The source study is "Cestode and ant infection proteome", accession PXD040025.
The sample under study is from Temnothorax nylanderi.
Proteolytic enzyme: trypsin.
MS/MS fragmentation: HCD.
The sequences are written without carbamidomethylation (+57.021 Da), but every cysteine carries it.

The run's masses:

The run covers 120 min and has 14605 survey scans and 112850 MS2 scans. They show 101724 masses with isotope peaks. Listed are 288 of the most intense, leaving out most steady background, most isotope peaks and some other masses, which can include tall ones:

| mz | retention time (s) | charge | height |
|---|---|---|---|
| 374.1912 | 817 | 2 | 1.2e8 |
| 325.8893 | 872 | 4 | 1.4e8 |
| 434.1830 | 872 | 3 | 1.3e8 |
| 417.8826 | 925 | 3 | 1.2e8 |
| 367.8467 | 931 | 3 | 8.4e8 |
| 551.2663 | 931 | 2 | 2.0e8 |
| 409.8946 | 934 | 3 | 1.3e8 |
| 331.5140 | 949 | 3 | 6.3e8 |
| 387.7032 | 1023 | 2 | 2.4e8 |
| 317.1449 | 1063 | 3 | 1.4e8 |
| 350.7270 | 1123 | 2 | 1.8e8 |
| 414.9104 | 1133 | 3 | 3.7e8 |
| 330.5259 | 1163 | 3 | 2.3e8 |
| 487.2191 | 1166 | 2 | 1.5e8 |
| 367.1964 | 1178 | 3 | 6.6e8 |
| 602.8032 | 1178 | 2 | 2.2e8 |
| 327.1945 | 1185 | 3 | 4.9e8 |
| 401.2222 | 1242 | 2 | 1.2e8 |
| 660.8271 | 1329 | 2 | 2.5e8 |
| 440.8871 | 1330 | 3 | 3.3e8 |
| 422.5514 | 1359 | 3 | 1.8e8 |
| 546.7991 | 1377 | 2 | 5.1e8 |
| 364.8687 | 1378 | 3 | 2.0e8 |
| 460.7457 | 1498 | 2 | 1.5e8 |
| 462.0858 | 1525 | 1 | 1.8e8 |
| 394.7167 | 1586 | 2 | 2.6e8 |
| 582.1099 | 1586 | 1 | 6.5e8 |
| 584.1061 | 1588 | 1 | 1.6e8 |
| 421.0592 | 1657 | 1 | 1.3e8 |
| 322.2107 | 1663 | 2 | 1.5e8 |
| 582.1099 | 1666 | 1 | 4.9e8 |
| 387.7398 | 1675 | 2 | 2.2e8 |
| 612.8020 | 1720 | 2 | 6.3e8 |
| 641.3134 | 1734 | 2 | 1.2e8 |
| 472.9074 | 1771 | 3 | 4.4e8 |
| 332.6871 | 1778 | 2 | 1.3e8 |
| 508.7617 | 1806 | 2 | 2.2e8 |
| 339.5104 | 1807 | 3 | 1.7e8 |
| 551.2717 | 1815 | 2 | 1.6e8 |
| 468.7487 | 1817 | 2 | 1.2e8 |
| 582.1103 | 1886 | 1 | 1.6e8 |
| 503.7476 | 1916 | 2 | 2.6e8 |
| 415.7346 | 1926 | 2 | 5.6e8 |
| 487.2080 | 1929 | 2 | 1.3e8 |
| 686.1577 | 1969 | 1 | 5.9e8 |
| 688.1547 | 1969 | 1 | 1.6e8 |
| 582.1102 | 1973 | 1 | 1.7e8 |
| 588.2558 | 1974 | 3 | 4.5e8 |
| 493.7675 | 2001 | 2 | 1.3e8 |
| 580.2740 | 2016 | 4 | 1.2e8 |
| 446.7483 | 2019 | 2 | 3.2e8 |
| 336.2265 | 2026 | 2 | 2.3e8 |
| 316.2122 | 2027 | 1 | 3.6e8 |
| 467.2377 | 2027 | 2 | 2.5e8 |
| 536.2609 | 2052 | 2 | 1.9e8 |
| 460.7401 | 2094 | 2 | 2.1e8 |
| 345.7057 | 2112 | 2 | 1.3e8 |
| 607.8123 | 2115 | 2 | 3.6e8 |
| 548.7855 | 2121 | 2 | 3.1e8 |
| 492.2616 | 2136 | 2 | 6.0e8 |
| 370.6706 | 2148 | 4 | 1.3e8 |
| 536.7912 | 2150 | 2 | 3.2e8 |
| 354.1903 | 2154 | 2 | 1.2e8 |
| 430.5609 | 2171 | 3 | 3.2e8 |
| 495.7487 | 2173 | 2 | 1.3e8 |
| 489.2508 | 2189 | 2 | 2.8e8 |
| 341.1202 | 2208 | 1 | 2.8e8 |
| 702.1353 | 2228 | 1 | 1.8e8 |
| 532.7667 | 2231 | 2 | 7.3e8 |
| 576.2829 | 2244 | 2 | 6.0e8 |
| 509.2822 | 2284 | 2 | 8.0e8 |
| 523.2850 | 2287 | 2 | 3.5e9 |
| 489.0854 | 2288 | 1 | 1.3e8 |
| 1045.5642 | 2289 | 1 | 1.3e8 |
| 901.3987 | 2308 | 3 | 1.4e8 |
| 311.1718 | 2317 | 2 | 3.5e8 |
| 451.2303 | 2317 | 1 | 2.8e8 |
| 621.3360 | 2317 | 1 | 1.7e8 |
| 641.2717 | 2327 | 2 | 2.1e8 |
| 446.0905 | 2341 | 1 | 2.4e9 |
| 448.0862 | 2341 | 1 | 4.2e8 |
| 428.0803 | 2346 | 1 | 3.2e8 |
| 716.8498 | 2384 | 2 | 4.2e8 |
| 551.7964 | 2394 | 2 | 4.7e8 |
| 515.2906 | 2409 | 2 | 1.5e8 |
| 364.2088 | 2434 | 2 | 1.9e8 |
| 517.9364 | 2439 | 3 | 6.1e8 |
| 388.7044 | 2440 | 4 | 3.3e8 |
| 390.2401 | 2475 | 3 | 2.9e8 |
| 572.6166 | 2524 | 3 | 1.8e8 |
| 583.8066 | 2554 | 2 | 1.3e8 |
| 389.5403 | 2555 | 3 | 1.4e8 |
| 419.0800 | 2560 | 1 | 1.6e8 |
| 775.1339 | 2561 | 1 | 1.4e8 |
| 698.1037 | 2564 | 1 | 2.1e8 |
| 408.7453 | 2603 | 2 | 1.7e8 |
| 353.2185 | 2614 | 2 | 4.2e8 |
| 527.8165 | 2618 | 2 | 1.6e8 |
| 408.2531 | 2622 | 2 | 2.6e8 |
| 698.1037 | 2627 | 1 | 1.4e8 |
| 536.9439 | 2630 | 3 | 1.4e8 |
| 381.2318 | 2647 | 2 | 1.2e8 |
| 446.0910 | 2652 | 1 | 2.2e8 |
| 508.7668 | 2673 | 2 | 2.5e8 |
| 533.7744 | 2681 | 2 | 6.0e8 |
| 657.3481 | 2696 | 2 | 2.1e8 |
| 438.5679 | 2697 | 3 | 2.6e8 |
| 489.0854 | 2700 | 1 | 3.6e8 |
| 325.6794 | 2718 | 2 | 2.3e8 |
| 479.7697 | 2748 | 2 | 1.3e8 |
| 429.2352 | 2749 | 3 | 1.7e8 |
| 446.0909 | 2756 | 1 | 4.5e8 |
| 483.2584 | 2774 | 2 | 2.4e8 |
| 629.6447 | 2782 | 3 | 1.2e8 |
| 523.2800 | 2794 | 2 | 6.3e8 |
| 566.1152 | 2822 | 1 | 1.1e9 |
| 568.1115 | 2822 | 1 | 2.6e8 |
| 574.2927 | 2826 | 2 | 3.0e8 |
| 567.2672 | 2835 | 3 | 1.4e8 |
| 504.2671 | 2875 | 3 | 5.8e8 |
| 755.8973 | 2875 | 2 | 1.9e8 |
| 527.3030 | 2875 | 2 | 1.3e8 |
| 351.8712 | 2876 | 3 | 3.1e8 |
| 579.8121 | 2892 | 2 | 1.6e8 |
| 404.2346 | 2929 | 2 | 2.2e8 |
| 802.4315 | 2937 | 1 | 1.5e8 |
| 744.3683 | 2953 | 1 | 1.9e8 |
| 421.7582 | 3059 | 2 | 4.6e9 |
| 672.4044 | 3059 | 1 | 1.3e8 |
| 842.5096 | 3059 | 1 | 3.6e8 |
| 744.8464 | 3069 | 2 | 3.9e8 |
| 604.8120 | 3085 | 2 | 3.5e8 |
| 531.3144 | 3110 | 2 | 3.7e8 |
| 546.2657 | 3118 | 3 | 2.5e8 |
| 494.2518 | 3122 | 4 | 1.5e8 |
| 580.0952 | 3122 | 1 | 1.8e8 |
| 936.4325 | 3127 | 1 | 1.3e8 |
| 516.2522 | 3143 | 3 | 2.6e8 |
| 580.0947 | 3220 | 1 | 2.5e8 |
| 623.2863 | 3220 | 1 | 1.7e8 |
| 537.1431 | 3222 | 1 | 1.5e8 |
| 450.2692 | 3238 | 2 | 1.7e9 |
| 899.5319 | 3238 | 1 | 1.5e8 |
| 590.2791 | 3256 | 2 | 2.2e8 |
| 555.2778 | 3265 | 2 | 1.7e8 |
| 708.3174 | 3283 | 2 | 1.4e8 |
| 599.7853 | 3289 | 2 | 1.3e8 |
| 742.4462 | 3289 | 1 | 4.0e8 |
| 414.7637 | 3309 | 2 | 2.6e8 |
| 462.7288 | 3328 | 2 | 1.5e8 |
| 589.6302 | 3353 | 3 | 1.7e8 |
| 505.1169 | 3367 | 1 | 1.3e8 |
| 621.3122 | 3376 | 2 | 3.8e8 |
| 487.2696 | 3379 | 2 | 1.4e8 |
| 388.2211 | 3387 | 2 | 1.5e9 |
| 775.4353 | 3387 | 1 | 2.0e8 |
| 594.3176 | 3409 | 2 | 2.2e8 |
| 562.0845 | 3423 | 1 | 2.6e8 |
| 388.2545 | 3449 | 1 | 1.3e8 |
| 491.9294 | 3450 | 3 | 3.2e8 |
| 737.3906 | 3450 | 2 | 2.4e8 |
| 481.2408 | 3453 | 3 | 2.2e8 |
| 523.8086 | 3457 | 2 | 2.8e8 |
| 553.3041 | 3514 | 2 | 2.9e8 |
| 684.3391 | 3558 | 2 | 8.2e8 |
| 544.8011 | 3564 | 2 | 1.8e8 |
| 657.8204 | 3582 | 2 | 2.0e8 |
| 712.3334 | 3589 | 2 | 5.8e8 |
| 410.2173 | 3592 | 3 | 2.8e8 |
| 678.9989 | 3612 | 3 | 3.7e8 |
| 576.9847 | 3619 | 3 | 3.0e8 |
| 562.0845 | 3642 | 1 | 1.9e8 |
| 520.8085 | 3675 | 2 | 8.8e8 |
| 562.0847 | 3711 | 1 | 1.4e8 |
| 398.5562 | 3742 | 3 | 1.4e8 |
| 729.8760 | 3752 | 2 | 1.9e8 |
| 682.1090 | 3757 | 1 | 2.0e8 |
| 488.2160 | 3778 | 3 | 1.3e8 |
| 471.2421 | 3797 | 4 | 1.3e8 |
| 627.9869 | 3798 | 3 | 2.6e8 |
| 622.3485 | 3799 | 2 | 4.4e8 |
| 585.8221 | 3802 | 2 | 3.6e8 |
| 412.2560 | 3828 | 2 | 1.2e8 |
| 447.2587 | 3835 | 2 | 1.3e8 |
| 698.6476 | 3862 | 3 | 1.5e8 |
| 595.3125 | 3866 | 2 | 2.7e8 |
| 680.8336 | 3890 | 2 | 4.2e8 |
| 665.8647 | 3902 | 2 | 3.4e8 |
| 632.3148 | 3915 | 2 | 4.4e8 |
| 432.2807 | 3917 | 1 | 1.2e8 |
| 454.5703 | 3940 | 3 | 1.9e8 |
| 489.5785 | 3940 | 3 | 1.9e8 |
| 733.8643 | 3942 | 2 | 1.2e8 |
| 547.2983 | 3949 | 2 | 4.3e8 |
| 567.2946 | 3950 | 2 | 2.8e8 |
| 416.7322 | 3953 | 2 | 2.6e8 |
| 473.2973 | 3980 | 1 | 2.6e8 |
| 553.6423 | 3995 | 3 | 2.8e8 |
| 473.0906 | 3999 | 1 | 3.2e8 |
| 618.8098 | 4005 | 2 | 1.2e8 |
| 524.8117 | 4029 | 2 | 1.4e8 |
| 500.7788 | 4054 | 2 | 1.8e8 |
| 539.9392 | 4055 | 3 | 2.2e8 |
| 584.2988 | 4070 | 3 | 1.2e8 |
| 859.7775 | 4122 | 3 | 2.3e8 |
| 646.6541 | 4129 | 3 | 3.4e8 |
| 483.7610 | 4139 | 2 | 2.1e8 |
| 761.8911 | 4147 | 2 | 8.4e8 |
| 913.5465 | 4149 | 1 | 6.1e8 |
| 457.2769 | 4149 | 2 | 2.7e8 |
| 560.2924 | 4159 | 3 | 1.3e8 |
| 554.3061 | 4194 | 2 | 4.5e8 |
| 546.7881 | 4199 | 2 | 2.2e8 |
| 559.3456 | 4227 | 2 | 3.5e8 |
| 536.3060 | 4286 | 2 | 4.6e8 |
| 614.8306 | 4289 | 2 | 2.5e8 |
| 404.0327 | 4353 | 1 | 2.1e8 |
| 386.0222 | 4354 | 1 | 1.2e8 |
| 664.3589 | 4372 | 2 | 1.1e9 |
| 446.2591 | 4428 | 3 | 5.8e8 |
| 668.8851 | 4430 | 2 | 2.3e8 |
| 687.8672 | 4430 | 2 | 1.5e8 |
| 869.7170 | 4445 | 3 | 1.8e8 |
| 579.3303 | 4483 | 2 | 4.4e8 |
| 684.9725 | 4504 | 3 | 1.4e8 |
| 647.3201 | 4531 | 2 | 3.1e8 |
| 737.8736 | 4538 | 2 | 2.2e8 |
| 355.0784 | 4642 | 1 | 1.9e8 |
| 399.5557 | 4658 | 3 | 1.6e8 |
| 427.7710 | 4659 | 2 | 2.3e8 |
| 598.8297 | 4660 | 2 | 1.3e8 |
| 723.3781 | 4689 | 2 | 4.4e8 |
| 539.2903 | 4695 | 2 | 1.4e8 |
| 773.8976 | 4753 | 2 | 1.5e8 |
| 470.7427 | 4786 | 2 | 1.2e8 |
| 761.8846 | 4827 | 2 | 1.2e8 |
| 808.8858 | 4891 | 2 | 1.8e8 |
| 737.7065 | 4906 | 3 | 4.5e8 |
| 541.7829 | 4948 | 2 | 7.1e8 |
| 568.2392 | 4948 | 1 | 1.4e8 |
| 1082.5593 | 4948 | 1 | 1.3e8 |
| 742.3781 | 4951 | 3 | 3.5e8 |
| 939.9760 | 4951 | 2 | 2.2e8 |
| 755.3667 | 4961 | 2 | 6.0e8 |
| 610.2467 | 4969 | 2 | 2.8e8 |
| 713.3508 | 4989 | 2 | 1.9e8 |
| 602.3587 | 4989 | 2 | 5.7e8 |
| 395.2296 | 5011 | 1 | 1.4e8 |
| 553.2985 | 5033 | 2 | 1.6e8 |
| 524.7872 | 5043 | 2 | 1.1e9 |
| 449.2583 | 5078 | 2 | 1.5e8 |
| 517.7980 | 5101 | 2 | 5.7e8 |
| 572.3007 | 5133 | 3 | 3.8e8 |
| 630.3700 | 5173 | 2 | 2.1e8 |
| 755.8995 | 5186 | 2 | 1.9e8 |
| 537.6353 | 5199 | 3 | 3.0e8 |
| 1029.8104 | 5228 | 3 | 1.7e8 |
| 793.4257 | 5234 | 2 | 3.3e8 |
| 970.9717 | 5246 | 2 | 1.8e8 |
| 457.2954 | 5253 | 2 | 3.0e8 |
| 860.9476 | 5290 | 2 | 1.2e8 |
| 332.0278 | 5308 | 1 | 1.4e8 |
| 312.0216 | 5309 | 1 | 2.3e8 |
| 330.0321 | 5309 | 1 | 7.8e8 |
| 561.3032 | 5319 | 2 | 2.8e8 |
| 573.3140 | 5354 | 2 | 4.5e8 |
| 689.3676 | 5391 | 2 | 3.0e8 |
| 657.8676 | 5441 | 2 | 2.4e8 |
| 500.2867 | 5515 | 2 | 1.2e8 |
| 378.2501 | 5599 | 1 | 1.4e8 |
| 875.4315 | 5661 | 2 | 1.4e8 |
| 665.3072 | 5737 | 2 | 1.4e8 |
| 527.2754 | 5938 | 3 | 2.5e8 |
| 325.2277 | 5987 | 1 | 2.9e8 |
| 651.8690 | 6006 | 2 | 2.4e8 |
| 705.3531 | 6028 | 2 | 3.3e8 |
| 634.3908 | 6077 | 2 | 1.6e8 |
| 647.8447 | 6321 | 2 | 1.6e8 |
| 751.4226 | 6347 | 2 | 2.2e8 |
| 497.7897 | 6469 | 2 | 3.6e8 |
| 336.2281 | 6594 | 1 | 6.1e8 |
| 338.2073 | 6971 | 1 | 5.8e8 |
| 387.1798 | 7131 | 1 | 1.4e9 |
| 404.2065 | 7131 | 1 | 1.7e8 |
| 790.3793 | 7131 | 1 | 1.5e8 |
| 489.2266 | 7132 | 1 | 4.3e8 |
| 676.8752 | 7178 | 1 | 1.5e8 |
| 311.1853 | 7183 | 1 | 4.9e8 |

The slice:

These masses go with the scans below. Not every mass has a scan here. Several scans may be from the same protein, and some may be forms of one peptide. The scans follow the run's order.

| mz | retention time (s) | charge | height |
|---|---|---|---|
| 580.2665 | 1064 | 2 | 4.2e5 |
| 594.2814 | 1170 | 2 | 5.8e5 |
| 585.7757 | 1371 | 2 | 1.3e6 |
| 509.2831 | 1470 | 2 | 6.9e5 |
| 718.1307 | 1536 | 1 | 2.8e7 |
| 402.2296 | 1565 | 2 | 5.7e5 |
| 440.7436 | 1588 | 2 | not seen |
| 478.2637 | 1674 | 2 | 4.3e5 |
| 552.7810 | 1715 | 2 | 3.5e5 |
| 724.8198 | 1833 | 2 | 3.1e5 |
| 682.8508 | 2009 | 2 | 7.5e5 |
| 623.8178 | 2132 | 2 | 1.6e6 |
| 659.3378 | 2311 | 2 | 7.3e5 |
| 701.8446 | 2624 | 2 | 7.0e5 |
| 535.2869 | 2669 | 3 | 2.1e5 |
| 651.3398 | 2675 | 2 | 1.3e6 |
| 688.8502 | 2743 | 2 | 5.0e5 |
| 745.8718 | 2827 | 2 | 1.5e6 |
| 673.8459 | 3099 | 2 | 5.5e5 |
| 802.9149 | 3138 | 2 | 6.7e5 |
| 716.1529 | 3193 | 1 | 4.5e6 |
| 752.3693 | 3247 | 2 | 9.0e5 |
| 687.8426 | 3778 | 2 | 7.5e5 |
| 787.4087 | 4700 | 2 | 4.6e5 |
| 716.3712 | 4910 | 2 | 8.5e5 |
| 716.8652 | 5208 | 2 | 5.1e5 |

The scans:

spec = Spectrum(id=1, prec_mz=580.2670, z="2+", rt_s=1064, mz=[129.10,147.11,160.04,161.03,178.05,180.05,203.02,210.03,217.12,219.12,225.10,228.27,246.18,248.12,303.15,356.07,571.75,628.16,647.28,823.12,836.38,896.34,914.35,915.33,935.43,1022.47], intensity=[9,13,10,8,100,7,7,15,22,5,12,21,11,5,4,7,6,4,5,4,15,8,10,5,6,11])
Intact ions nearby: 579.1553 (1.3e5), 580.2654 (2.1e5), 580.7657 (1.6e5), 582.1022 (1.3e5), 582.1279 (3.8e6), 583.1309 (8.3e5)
Possible sequences: {"HSVDDASSDVK": "95%"}
Fragment assignments:
147.11 y1
225.10 b2
1022.47 y10
246.18 y2
914.35 b9
129.10 y1-H2O
896.34 b9-H2O
935.43 y9
571.75 precursor-NH3++

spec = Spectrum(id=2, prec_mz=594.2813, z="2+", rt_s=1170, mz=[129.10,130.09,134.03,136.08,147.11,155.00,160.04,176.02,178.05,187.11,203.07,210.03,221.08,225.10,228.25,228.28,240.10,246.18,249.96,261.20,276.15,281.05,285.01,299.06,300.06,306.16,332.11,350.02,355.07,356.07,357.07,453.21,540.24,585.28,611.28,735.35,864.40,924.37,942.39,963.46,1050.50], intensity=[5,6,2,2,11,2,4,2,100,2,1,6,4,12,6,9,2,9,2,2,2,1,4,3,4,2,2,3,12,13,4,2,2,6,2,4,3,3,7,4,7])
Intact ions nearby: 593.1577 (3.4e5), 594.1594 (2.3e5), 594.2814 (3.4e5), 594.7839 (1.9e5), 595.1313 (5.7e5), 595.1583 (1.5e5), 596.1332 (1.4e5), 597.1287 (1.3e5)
Possible sequences: {"HSVESATDDVK": "99%"}
Fragment assignments:
225.10 b2
147.11 y1
246.18 y2
942.39 b9
1050.50 y10
130.09 y1-NH3
585.28 precursor-H2O++
129.10 y1-H2O
735.35 y7
963.46 y9
924.37 b9-H2O
864.40 y8
332.11 int. TDD
306.16 b3-H2O
611.28 b6
453.21 b4
540.24 b5

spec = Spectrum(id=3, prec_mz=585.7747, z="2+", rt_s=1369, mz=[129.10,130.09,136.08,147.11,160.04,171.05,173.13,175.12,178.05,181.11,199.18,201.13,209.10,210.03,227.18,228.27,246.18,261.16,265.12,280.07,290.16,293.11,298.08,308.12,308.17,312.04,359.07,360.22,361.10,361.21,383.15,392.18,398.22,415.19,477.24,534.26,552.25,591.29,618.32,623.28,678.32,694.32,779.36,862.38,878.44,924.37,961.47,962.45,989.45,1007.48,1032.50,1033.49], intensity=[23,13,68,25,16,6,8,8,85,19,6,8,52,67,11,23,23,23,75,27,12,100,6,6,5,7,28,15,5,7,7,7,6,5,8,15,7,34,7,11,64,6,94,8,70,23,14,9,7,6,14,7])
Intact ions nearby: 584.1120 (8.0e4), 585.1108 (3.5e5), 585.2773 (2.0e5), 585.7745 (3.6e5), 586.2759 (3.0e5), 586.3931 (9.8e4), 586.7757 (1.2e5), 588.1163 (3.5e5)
Possible sequences: {"HAVEDAADDVK picked at isotope +1": "90%"}
Fragment assignments:
209.10 b2
147.11 y1
129.10 y1-H2O
924.37 b9
246.18 y2
181.11 a2
1032.50 y10
130.09 y1-NH3
290.16 b3-H2O
623.28 b6
862.38 y8
618.32 y6
552.25 b5
361.21 y3
694.32 b7
308.17 b3

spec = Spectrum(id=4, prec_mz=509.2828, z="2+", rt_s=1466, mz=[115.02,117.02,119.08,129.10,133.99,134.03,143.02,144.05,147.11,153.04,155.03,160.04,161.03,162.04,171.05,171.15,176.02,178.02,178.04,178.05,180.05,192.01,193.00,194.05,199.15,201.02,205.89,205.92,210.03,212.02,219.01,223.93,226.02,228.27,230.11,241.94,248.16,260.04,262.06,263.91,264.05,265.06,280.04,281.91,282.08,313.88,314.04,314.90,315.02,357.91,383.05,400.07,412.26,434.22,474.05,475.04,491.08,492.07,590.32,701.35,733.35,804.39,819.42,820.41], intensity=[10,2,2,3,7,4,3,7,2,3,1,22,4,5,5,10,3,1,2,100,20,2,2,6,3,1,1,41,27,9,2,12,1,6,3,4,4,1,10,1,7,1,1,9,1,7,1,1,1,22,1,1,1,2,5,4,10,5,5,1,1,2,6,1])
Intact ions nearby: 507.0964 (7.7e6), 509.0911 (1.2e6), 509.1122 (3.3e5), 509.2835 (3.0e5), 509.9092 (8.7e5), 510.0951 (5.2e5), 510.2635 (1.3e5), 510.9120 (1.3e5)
Possible sequences: {"VVTQGVADTK": "65%"}
Fragment assignments:
171.15 a2
819.42 y8
590.32 y6
248.16 y2
129.10 y1-H2O
199.15 b2
147.11 y1
434.22 y4
701.35 y7-NH3

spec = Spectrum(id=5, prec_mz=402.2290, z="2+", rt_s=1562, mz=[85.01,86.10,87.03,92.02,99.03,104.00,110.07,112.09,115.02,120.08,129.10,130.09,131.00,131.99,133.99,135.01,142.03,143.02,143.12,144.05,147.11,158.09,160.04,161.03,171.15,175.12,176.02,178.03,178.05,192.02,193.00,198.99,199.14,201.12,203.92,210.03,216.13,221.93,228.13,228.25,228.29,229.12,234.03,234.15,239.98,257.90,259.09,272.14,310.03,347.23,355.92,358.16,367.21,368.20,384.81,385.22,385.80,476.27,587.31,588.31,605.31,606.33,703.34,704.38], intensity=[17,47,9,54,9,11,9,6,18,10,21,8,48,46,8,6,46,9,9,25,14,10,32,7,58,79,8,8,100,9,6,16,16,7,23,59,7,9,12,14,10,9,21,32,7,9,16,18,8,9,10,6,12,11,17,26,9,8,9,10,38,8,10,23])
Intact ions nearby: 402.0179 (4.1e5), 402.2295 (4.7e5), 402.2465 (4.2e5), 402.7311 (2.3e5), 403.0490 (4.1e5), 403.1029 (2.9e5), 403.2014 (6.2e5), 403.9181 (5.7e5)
Possible sequences: {"VVEEISK": "99%"}
Fragment assignments:
171.15 a2
86.10 imm L/I
605.31 y5
234.15 y2
704.38 y6
129.10 y1-H2O
199.14 b2
147.11 y1
347.23 y3
587.31 y5-H2O
476.27 y4
130.09 y1-NH3
216.13 y2-H2O
358.16 int. VEE

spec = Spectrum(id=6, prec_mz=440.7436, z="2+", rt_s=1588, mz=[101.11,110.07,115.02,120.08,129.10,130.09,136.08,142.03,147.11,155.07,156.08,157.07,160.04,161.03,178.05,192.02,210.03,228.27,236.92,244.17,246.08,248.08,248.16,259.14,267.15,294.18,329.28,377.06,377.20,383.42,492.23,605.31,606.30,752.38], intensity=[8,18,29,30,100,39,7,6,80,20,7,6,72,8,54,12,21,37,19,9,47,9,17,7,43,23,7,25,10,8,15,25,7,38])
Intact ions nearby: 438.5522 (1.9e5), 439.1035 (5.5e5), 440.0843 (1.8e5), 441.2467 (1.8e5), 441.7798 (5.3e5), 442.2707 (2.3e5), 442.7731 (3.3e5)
Possible sequences: {"KFLDETK": "99%"}
Fragment assignments:
129.10 y1-H2O
147.11 y1
130.09 y1-NH3
752.38 y6
120.08 imm F
605.31 y5
248.16 y2
492.23 y4
377.20 y3
101.11 a1
259.14 b2-NH3

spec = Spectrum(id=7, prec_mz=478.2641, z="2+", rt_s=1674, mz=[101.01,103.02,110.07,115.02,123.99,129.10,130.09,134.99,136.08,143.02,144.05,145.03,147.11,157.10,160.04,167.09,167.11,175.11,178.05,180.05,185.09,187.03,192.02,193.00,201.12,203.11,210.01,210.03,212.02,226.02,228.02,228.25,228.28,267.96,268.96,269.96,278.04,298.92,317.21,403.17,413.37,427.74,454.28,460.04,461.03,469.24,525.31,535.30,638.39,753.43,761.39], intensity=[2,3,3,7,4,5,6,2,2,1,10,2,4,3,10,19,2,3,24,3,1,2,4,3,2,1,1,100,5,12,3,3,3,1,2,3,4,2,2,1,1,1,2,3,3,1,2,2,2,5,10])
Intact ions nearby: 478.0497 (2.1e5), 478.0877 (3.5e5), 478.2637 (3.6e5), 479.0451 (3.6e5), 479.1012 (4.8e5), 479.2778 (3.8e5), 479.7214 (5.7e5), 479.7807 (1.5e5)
Possible sequences: {"TTDIAHGIK": "90%"}
Fragment assignments:
130.09 y1-NH3
129.10 y1-H2O
753.43 y7
147.11 y1
110.07 imm H
175.11 a2
638.39 y6
454.28 y4
525.31 y5
317.21 y3
185.09 b2-H2O
427.74 y8++
203.11 b2

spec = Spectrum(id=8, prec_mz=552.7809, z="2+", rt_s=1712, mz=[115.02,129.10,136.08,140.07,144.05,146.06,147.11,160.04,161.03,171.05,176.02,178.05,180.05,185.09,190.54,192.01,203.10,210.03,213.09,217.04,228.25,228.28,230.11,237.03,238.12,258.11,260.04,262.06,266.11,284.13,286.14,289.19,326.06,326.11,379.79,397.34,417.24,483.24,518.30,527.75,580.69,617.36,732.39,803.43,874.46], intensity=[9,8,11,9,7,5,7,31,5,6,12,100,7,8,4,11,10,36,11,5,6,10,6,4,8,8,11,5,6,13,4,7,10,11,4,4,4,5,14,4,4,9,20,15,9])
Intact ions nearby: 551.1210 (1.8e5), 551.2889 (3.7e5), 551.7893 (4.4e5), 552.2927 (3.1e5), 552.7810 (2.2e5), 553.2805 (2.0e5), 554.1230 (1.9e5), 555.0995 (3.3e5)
Possible sequences: {"ETAADVAQTAK": "98%"}
Fragment assignments:
732.39 y7
803.43 y8
518.30 y5
284.13 b3-H2O
213.09 b2-H2O
203.10 a2
617.36 y6
874.46 y9
258.11 int. AAD
129.10 y1-H2O
147.11 y1
286.14 int. ADV

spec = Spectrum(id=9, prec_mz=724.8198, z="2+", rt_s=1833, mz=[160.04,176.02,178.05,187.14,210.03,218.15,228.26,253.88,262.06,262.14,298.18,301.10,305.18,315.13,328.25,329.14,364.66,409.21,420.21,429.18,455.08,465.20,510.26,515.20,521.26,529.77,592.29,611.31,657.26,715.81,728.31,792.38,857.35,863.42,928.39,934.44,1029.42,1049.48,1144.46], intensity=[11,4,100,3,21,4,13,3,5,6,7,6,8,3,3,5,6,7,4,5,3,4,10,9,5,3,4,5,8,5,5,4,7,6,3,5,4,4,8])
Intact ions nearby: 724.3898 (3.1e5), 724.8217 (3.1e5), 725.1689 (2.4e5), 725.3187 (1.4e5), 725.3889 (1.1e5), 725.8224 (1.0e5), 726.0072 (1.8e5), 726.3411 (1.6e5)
Possible sequences: {"M[+15.9949]AAGAD[-18.0106]AAAEATDSAK": "40%"}
Fragment assignments:
515.20 b6
1144.46 b13
305.18 y3
657.26 b8
857.35 b10
863.42 y9
728.31 b9
934.44 y10
715.81 precursor-H2O++
521.26 y5
218.15 y2
420.21 y4
792.38 y8
1029.42 b12
592.29 y6
928.39 b11

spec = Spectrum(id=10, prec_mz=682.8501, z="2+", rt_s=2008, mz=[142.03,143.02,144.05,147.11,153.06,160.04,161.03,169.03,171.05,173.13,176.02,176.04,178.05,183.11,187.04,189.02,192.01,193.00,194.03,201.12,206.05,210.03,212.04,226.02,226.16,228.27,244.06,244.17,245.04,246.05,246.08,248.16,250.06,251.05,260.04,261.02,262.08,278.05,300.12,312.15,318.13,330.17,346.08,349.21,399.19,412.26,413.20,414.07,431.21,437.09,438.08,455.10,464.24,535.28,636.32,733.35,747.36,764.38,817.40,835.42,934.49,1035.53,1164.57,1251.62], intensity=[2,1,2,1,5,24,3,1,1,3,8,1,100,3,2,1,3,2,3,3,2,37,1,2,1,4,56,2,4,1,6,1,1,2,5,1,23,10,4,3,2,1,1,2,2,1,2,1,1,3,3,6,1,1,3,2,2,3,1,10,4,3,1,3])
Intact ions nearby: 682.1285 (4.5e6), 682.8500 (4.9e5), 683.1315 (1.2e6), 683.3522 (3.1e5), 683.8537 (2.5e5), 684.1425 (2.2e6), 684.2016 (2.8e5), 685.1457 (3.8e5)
Possible sequences: {"ISETVAQTADTTK": "90%"}
Fragment assignments:
835.42 y8
934.49 y9
312.15 b3-H2O
636.32 y6
173.13 a2
1035.53 y10
183.11 b2-H2O
201.12 b2
1251.62 y12
764.38 y7
747.36 y7-NH3
349.21 y3
413.20 b4-H2O
464.24 y4
431.21 b4
1164.57 y11
147.11 y1
535.28 y5
817.40 y8-H2O
330.17 b3
248.16 y2

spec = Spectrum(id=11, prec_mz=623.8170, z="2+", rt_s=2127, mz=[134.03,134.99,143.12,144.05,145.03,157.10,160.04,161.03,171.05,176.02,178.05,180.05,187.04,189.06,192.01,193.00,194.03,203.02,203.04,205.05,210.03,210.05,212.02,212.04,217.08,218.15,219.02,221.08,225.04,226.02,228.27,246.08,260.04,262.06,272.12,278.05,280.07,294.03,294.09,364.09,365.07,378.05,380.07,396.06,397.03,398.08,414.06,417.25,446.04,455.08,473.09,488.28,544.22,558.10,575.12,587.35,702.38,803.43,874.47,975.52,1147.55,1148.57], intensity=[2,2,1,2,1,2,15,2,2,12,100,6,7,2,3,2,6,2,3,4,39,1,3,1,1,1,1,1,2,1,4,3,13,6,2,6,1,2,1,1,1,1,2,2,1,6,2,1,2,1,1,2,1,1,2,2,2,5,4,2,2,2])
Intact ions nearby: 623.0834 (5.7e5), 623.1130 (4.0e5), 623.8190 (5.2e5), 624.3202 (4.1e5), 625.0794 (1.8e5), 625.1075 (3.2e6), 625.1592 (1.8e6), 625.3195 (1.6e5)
Possible sequences: {"VGDTATDVAQAAK": "90%"}
Fragment assignments:
803.43 y8
874.47 y9
1147.55 y12
702.38 y7
272.12 b3
157.10 b2
488.28 y5
587.35 y6
975.52 y10
417.25 y4
218.15 y2

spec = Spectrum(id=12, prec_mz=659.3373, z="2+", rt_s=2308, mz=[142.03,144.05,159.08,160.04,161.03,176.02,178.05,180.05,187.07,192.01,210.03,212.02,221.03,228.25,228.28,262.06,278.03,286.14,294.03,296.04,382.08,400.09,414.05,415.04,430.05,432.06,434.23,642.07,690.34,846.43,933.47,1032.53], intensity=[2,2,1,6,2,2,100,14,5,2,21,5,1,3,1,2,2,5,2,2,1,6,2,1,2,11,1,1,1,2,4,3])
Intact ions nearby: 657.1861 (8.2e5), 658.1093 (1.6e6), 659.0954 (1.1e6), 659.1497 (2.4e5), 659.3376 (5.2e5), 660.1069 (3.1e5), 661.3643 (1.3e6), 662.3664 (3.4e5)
Possible sequences: {"DAVVSGVQQTADK": "90%"}
Fragment assignments:
286.14 b3
187.07 b2
933.47 y9
1032.53 y10
846.43 y8
159.08 a2
690.34 y6
434.23 y4

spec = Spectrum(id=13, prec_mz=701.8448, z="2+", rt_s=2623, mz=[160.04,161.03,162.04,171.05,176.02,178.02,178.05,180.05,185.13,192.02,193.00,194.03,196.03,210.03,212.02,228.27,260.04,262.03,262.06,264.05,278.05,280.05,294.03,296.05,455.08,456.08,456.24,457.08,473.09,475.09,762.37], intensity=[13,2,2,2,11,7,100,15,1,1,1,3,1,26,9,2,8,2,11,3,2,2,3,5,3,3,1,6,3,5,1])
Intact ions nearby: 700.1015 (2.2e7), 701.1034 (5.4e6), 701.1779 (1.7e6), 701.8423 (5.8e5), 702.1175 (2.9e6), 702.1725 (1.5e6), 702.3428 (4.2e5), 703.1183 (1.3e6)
Possible sequences: {"LAAGADAAAEAADSAK": "60%"}
Fragment assignments:
185.13 b2
762.37 y8

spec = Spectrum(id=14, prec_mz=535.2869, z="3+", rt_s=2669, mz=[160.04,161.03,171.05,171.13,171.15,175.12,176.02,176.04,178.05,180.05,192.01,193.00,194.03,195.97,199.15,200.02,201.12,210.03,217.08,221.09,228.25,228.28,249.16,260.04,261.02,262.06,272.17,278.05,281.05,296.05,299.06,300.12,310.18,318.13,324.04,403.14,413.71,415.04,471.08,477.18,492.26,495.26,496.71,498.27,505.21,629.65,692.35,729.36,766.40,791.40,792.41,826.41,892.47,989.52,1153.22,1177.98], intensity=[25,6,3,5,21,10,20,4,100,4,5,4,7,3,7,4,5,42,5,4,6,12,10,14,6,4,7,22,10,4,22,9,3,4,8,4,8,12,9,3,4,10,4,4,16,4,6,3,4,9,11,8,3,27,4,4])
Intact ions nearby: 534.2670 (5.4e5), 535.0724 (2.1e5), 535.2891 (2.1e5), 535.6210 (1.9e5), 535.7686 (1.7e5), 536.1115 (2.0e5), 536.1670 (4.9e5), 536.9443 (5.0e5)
Possible sequences: {"VVESTVPTVGHPEPR": "99%"}
Fragment assignments:
989.52 y9
171.15 a2
175.12 y1
495.26 y9++
791.40 y7
272.17 y2
199.15 b2
692.35 y6
498.27 y4
892.47 y8
310.18 b3-H2O

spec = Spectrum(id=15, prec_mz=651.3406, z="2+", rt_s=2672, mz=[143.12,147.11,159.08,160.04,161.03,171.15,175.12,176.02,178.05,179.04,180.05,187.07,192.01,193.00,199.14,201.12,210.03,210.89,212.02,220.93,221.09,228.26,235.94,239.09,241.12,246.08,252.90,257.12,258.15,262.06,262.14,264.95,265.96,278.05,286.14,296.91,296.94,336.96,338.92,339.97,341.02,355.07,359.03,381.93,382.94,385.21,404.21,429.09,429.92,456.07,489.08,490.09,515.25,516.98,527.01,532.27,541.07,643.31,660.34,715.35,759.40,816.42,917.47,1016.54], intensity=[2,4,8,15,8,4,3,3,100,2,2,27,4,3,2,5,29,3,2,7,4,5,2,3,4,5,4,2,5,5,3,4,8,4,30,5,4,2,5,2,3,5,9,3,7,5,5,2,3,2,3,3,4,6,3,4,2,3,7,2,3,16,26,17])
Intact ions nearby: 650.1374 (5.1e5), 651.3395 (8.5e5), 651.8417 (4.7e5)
Possible sequences: {"DAVVTGVQQAADK": "99%"}
Fragment assignments:
286.14 b3
187.07 b2
917.47 y9
1016.54 y10
816.42 y8
159.08 a2
660.34 y6
385.21 b4
404.21 y4
258.15 a3
147.11 y1
532.27 y5
515.25 y5-NH3
759.40 y7
643.31 y6-NH3
262.14 y2

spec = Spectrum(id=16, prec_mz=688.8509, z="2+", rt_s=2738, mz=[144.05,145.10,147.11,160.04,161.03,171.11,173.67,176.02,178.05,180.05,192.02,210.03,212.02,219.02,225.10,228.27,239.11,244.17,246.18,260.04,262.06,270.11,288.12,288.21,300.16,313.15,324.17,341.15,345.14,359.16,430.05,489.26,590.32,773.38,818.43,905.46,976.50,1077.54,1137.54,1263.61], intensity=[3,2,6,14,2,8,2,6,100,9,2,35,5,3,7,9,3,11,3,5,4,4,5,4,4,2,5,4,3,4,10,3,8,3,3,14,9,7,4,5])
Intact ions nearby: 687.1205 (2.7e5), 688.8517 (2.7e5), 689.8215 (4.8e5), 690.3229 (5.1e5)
Possible sequences: {"IGETASEVTQDVK": "99%"}
Fragment assignments:
905.46 y8
976.50 y9
171.11 b2
590.32 y5
1077.54 y10
147.11 y1
1263.61 y12
288.12 int. GET
300.16 b3
270.11 int. GET-H2O
359.16 int. GETA
246.18 y2
818.43 y7
489.26 y4

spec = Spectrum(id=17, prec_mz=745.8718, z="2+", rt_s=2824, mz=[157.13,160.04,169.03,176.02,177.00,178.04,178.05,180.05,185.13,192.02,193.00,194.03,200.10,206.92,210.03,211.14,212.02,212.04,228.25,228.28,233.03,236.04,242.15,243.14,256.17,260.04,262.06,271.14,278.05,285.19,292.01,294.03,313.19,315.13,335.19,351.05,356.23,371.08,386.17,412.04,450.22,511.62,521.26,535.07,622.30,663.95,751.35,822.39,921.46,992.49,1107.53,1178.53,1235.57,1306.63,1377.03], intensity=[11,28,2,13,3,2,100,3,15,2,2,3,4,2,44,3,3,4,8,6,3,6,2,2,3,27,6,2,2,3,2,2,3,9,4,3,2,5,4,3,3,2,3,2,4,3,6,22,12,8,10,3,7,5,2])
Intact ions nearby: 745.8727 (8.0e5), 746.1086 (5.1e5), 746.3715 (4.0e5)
Possible sequences: {"LAAGADAAAETVDSTK": "99%"}
Fragment assignments:
185.13 b2
921.46 y9
157.13 a2
1107.53 y11
992.49 y10
1235.57 y13
1306.63 y14
335.19 y3
1178.53 y12
313.19 b4
285.19 a4
450.22 y4
256.17 b3

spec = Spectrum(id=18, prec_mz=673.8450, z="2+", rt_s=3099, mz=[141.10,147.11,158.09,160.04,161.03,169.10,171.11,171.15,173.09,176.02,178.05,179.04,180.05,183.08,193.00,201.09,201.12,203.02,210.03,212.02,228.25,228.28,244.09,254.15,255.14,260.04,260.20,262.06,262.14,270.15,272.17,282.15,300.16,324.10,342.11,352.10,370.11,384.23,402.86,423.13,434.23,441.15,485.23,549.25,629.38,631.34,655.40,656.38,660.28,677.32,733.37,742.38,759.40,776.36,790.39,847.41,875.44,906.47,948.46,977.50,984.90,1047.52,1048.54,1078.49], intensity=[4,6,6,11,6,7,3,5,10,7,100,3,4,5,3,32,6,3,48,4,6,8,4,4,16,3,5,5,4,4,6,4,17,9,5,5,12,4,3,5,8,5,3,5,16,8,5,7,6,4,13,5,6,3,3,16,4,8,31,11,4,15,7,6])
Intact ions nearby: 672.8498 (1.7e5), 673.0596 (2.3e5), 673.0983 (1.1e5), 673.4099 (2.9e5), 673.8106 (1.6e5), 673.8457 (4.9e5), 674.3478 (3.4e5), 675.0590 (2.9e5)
Possible sequences: {"EAVVTGIQDATDK": "99%"}
Fragment assignments:
201.09 b2
948.46 y9
300.16 b3
847.41 y8
1047.52 y10
173.09 a2
434.23 y4
147.11 y1
660.28 y6-NH3
183.08 b2-H2O
549.25 y5
262.14 y2
677.32 y6
282.15 b3-H2O
790.39 y7

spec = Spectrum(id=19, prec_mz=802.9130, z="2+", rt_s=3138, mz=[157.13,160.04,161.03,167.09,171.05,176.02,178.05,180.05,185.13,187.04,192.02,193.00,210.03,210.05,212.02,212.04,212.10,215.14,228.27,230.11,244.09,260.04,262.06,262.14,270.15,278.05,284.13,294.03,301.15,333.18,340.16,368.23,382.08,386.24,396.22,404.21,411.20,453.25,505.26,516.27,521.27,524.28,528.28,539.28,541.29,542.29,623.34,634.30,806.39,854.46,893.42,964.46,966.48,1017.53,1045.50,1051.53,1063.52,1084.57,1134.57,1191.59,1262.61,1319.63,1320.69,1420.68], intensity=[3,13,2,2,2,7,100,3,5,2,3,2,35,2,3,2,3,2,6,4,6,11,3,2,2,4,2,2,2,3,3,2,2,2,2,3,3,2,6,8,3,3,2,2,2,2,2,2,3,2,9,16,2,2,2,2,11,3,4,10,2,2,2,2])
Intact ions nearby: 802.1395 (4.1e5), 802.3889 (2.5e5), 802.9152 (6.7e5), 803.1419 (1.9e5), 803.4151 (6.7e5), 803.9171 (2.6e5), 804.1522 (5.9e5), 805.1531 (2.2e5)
Possible sequences: {"LATGAGAVASTAETAADK": "99%"}
Fragment assignments:
964.46 y10
1063.52 y11
1191.59 y13
893.42 y9
505.26 y5
185.13 b2
230.11 int. ATG
1134.57 y12
157.13 a2
524.28 b7-H2O
404.21 y4
212.10 int. ATG-H2O
806.39 y8
333.18 y3
542.29 b7
453.25 b6-H2O
1319.63 y15
1262.61 y14
634.30 y6
396.22 b5-H2O
301.15 int. ATGA
1420.68 y16
623.34 b8-H2O
262.14 y2
1045.50 y11-H2O

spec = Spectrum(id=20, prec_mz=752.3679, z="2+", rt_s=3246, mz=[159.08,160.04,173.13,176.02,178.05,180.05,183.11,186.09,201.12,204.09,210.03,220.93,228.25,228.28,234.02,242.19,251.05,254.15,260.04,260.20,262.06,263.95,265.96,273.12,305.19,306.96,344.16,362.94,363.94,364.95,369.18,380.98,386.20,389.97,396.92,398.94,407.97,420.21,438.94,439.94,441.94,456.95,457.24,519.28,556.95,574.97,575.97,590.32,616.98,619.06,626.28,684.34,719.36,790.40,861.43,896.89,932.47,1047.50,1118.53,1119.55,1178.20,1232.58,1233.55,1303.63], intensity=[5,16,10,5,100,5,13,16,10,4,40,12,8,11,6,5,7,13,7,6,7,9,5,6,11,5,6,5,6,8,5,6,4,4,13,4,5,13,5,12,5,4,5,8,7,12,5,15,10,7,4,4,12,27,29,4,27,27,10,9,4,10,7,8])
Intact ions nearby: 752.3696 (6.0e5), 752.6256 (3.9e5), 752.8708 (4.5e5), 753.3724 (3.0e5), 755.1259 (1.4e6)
Possible sequences: {"LSANADAAAEAVDSAK": "99%"}
Fragment assignments:
861.43 y9
1047.50 y11
790.40 y8
932.47 y10
590.32 y6
183.11 b2-H2O
420.21 y4
254.15 b3-H2O
719.36 y7
305.19 y3
201.12 b2
1118.53 y12
173.13 a2
1232.58 y13
1303.63 y14
519.28 y5
273.12 int. SAN
344.16 int. SANA
457.24 b5
369.18 b4-NH3
626.28 b7-NH3
386.20 b4

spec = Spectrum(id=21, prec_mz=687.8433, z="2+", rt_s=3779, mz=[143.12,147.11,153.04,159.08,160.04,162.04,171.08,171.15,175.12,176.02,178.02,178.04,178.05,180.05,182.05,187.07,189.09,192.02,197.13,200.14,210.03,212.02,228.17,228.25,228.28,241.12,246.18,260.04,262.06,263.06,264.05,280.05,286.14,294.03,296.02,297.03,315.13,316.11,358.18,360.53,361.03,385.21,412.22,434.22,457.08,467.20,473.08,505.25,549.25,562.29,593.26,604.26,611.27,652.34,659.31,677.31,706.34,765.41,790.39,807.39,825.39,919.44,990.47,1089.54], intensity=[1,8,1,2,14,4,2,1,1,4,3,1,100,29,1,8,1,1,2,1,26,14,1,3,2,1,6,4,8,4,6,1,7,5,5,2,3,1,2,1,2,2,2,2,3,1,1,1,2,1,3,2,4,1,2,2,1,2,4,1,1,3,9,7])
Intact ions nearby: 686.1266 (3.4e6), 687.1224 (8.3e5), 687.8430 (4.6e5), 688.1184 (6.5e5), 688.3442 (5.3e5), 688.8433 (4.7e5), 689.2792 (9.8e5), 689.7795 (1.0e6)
Possible sequences: {"DAVVAEIQDTADK": "99%"}
Fragment assignments:
990.47 y9
187.07 b2
147.11 y1
1089.54 y10
286.14 b3
790.39 y7
919.44 y8
434.22 y4
677.31 y6
159.08 a2
549.25 y5
385.21 b4

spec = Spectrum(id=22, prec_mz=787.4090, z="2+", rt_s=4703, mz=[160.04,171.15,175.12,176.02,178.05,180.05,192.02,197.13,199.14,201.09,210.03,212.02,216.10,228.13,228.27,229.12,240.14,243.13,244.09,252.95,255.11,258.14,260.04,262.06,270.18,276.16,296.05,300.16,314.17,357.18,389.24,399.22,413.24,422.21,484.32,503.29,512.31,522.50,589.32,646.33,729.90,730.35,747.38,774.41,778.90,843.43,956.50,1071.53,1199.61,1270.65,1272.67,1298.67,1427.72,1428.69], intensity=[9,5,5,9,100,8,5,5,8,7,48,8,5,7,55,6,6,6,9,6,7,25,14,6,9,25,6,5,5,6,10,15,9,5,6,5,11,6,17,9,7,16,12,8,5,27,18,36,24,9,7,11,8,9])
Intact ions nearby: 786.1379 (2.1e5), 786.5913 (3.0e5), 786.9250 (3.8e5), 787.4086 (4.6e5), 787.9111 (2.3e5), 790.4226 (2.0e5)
Possible sequences: {"DRVTEEIIDQVEK": "95%"}
Fragment assignments:
1071.53 b9
843.43 b7
276.16 y2
258.14 y2-H2O
1199.61 b10
956.50 b8
730.35 b6
1298.67 b11
1427.72 b12
729.90 y12++
255.11 b2-NH3
357.18 int. IDQ
422.21 b7++
503.29 y4
778.90 precursor-NH3++

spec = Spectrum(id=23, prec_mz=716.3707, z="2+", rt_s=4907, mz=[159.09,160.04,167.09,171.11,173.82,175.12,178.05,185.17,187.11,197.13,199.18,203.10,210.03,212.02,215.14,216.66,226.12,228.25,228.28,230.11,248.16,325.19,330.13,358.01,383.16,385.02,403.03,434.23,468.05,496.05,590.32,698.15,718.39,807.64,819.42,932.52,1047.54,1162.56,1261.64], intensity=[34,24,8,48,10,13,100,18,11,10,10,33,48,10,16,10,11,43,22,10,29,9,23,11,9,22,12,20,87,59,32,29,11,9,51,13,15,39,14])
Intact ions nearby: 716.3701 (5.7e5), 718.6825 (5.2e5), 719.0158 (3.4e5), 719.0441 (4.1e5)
Possible sequences: {"GIVDDITQGVADTK": "99%"}
Fragment assignments:
819.42 y8
171.11 b2
1162.56 y11
590.32 y6
248.16 y2
330.13 int. VDD
434.23 y4
1047.54 y10
1261.64 y12

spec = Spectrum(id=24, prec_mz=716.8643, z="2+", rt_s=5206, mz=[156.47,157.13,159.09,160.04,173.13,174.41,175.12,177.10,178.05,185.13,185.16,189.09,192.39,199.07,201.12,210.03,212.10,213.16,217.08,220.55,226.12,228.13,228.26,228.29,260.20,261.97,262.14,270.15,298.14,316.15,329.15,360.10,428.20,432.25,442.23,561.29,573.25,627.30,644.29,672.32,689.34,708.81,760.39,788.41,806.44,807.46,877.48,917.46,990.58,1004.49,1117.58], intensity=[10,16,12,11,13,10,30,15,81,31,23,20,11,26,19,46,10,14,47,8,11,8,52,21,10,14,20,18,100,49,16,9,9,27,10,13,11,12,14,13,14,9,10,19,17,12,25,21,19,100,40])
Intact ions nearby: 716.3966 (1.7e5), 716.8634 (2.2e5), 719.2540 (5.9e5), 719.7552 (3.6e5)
Possible sequences: {"DTVISEVQEAVDK": "99%"}
Fragment assignments:
1004.49 y9
298.14 b3-H2O
316.15 b3
217.08 b2
1117.58 y10
432.25 y4
199.07 b2-H2O
185.16 int. VI-CO
917.46 y8
189.09 a2
262.14 y2
201.12 int. TV
788.41 y7
329.15 int. QEA
689.34 y6
213.16 int. VI
173.13 int. TV-CO
561.29 y5
672.32 y6-NH3
627.30 b6-H2O
228.13 int. VQ

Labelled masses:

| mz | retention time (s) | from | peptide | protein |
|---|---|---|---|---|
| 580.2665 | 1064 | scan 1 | HSVDDASSDVK | Uncharacterized protein LOC112454584 isoform X1 (A0A6J1PS65) |
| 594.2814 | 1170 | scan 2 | HSVESATDDVK | Uncharacterized protein LOC112454584 isoform X1 (A0A6J1PS65) |
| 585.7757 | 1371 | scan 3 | HAVEDAADDVK picked at isotope +1 | Uncharacterized protein LOC112454584 isoform X1 (A0A6J1PS65) |
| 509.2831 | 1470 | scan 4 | VVTQGVADTK (uncertain) | Uncharacterized protein LOC112454584 isoform X1 (A0A6J1PS65), if the peptide is right |
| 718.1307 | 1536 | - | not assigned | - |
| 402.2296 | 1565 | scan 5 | VVEEISK | Uncharacterized protein LOC112454584 isoform X1 (A0A6J1PS65) |
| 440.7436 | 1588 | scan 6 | KFLDETK | Uncharacterized protein LOC112454584 isoform X1 (A0A6J1PS65) |
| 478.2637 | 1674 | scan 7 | TTDIAHGIK | Uncharacterized protein LOC112454584 isoform X1 (A0A6J1PS65) |
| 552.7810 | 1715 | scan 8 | ETAADVAQTAK | Uncharacterized protein LOC112454584 isoform X1 (A0A6J1PS65) |
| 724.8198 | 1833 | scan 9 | M[+15.9949]AAGAD[-18.0106]AAAEATDSAK (only a guess) | Uncharacterized protein LOC112454584 isoform X1 (A0A6J1PS65), if the peptide is right |
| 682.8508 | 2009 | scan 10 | ISETVAQTADTTK | Uncharacterized protein LOC112454584 isoform X1 (A0A6J1PS65) |
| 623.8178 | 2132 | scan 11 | VGDTATDVAQAAK | Uncharacterized protein LOC112454584 isoform X1 (A0A6J1PS65) |
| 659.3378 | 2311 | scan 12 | DAVVSGVQQTADK | Uncharacterized protein LOC112454584 isoform X1 (A0A6J1PS65) |
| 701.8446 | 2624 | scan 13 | LAAGADAAAEAADSAK (uncertain) | Uncharacterized protein LOC112454584 isoform X1 (A0A6J1PS65), if the peptide is right |
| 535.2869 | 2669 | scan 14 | VVESTVPTVGHPEPR | Uncharacterized protein LOC112454584 isoform X1 (A0A6J1PS65) |
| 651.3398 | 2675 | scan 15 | DAVVTGVQQAADK | Uncharacterized protein LOC112454584 isoform X1 (A0A6J1PS65) |
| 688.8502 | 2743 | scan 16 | IGETASEVTQDVK | Uncharacterized protein LOC112454584 isoform X1 (A0A6J1PS65) |
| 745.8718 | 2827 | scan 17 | LAAGADAAAETVDSTK | Uncharacterized protein LOC112454584 isoform X1 (A0A6J1PS65) |
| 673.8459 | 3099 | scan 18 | EAVVTGIQDATDK | Uncharacterized protein LOC112454584 isoform X1 (A0A6J1PS65) |
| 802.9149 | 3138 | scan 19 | LATGAGAVASTAETAADK | Uncharacterized protein LOC112454584 isoform X1 (A0A6J1PS65) |
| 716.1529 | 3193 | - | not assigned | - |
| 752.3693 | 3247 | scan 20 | LSANADAAAEAVDSAK | Uncharacterized protein LOC112454584 isoform X1 (A0A6J1PS65) |
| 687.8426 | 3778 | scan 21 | DAVVAEIQDTADK | Uncharacterized protein LOC112454584 isoform X1 (A0A6J1PS65) |
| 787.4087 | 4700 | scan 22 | DRVTEEIIDQVEK | Uncharacterized protein LOC112454584 isoform X1 (A0A6J1PS65) |
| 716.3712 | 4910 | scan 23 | GIVDDITQGVADTK | Uncharacterized protein LOC112454584 isoform X1 (A0A6J1PS65) |
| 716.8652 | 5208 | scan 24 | DTVISEVQEAVDK | Uncharacterized protein LOC112454584 isoform X1 (A0A6J1PS65) |

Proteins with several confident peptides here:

- Scans 1, 2, 3, 5, 6, 7, 8, 10, 11, 12, 14, 15, 16, 17, 18, 19, 20, 21, 22, 23 and 24: 21 peptides of Uncharacterized protein LOC112454584 isoform X1 (LOC112454584, A0A6J1PS65, Temnothorax curvispinosus). These scans cover residues 3366-3376, 3440-3446, 3506-3521, 3548-3558, 3661-3671, 3777-3789, 4031-4043, 4335-4347, 4365-4378, 4481-4493, 4667-4679, 4735-4747, 4954-4969, 5007-5013, 5225-5237, 5593-5605, 5922-5932, 6544-6556, 6577-6585, 6781-6798 and 6987-7001 of its 7526 residues. Scans 4, 9 and 13 may belong here too.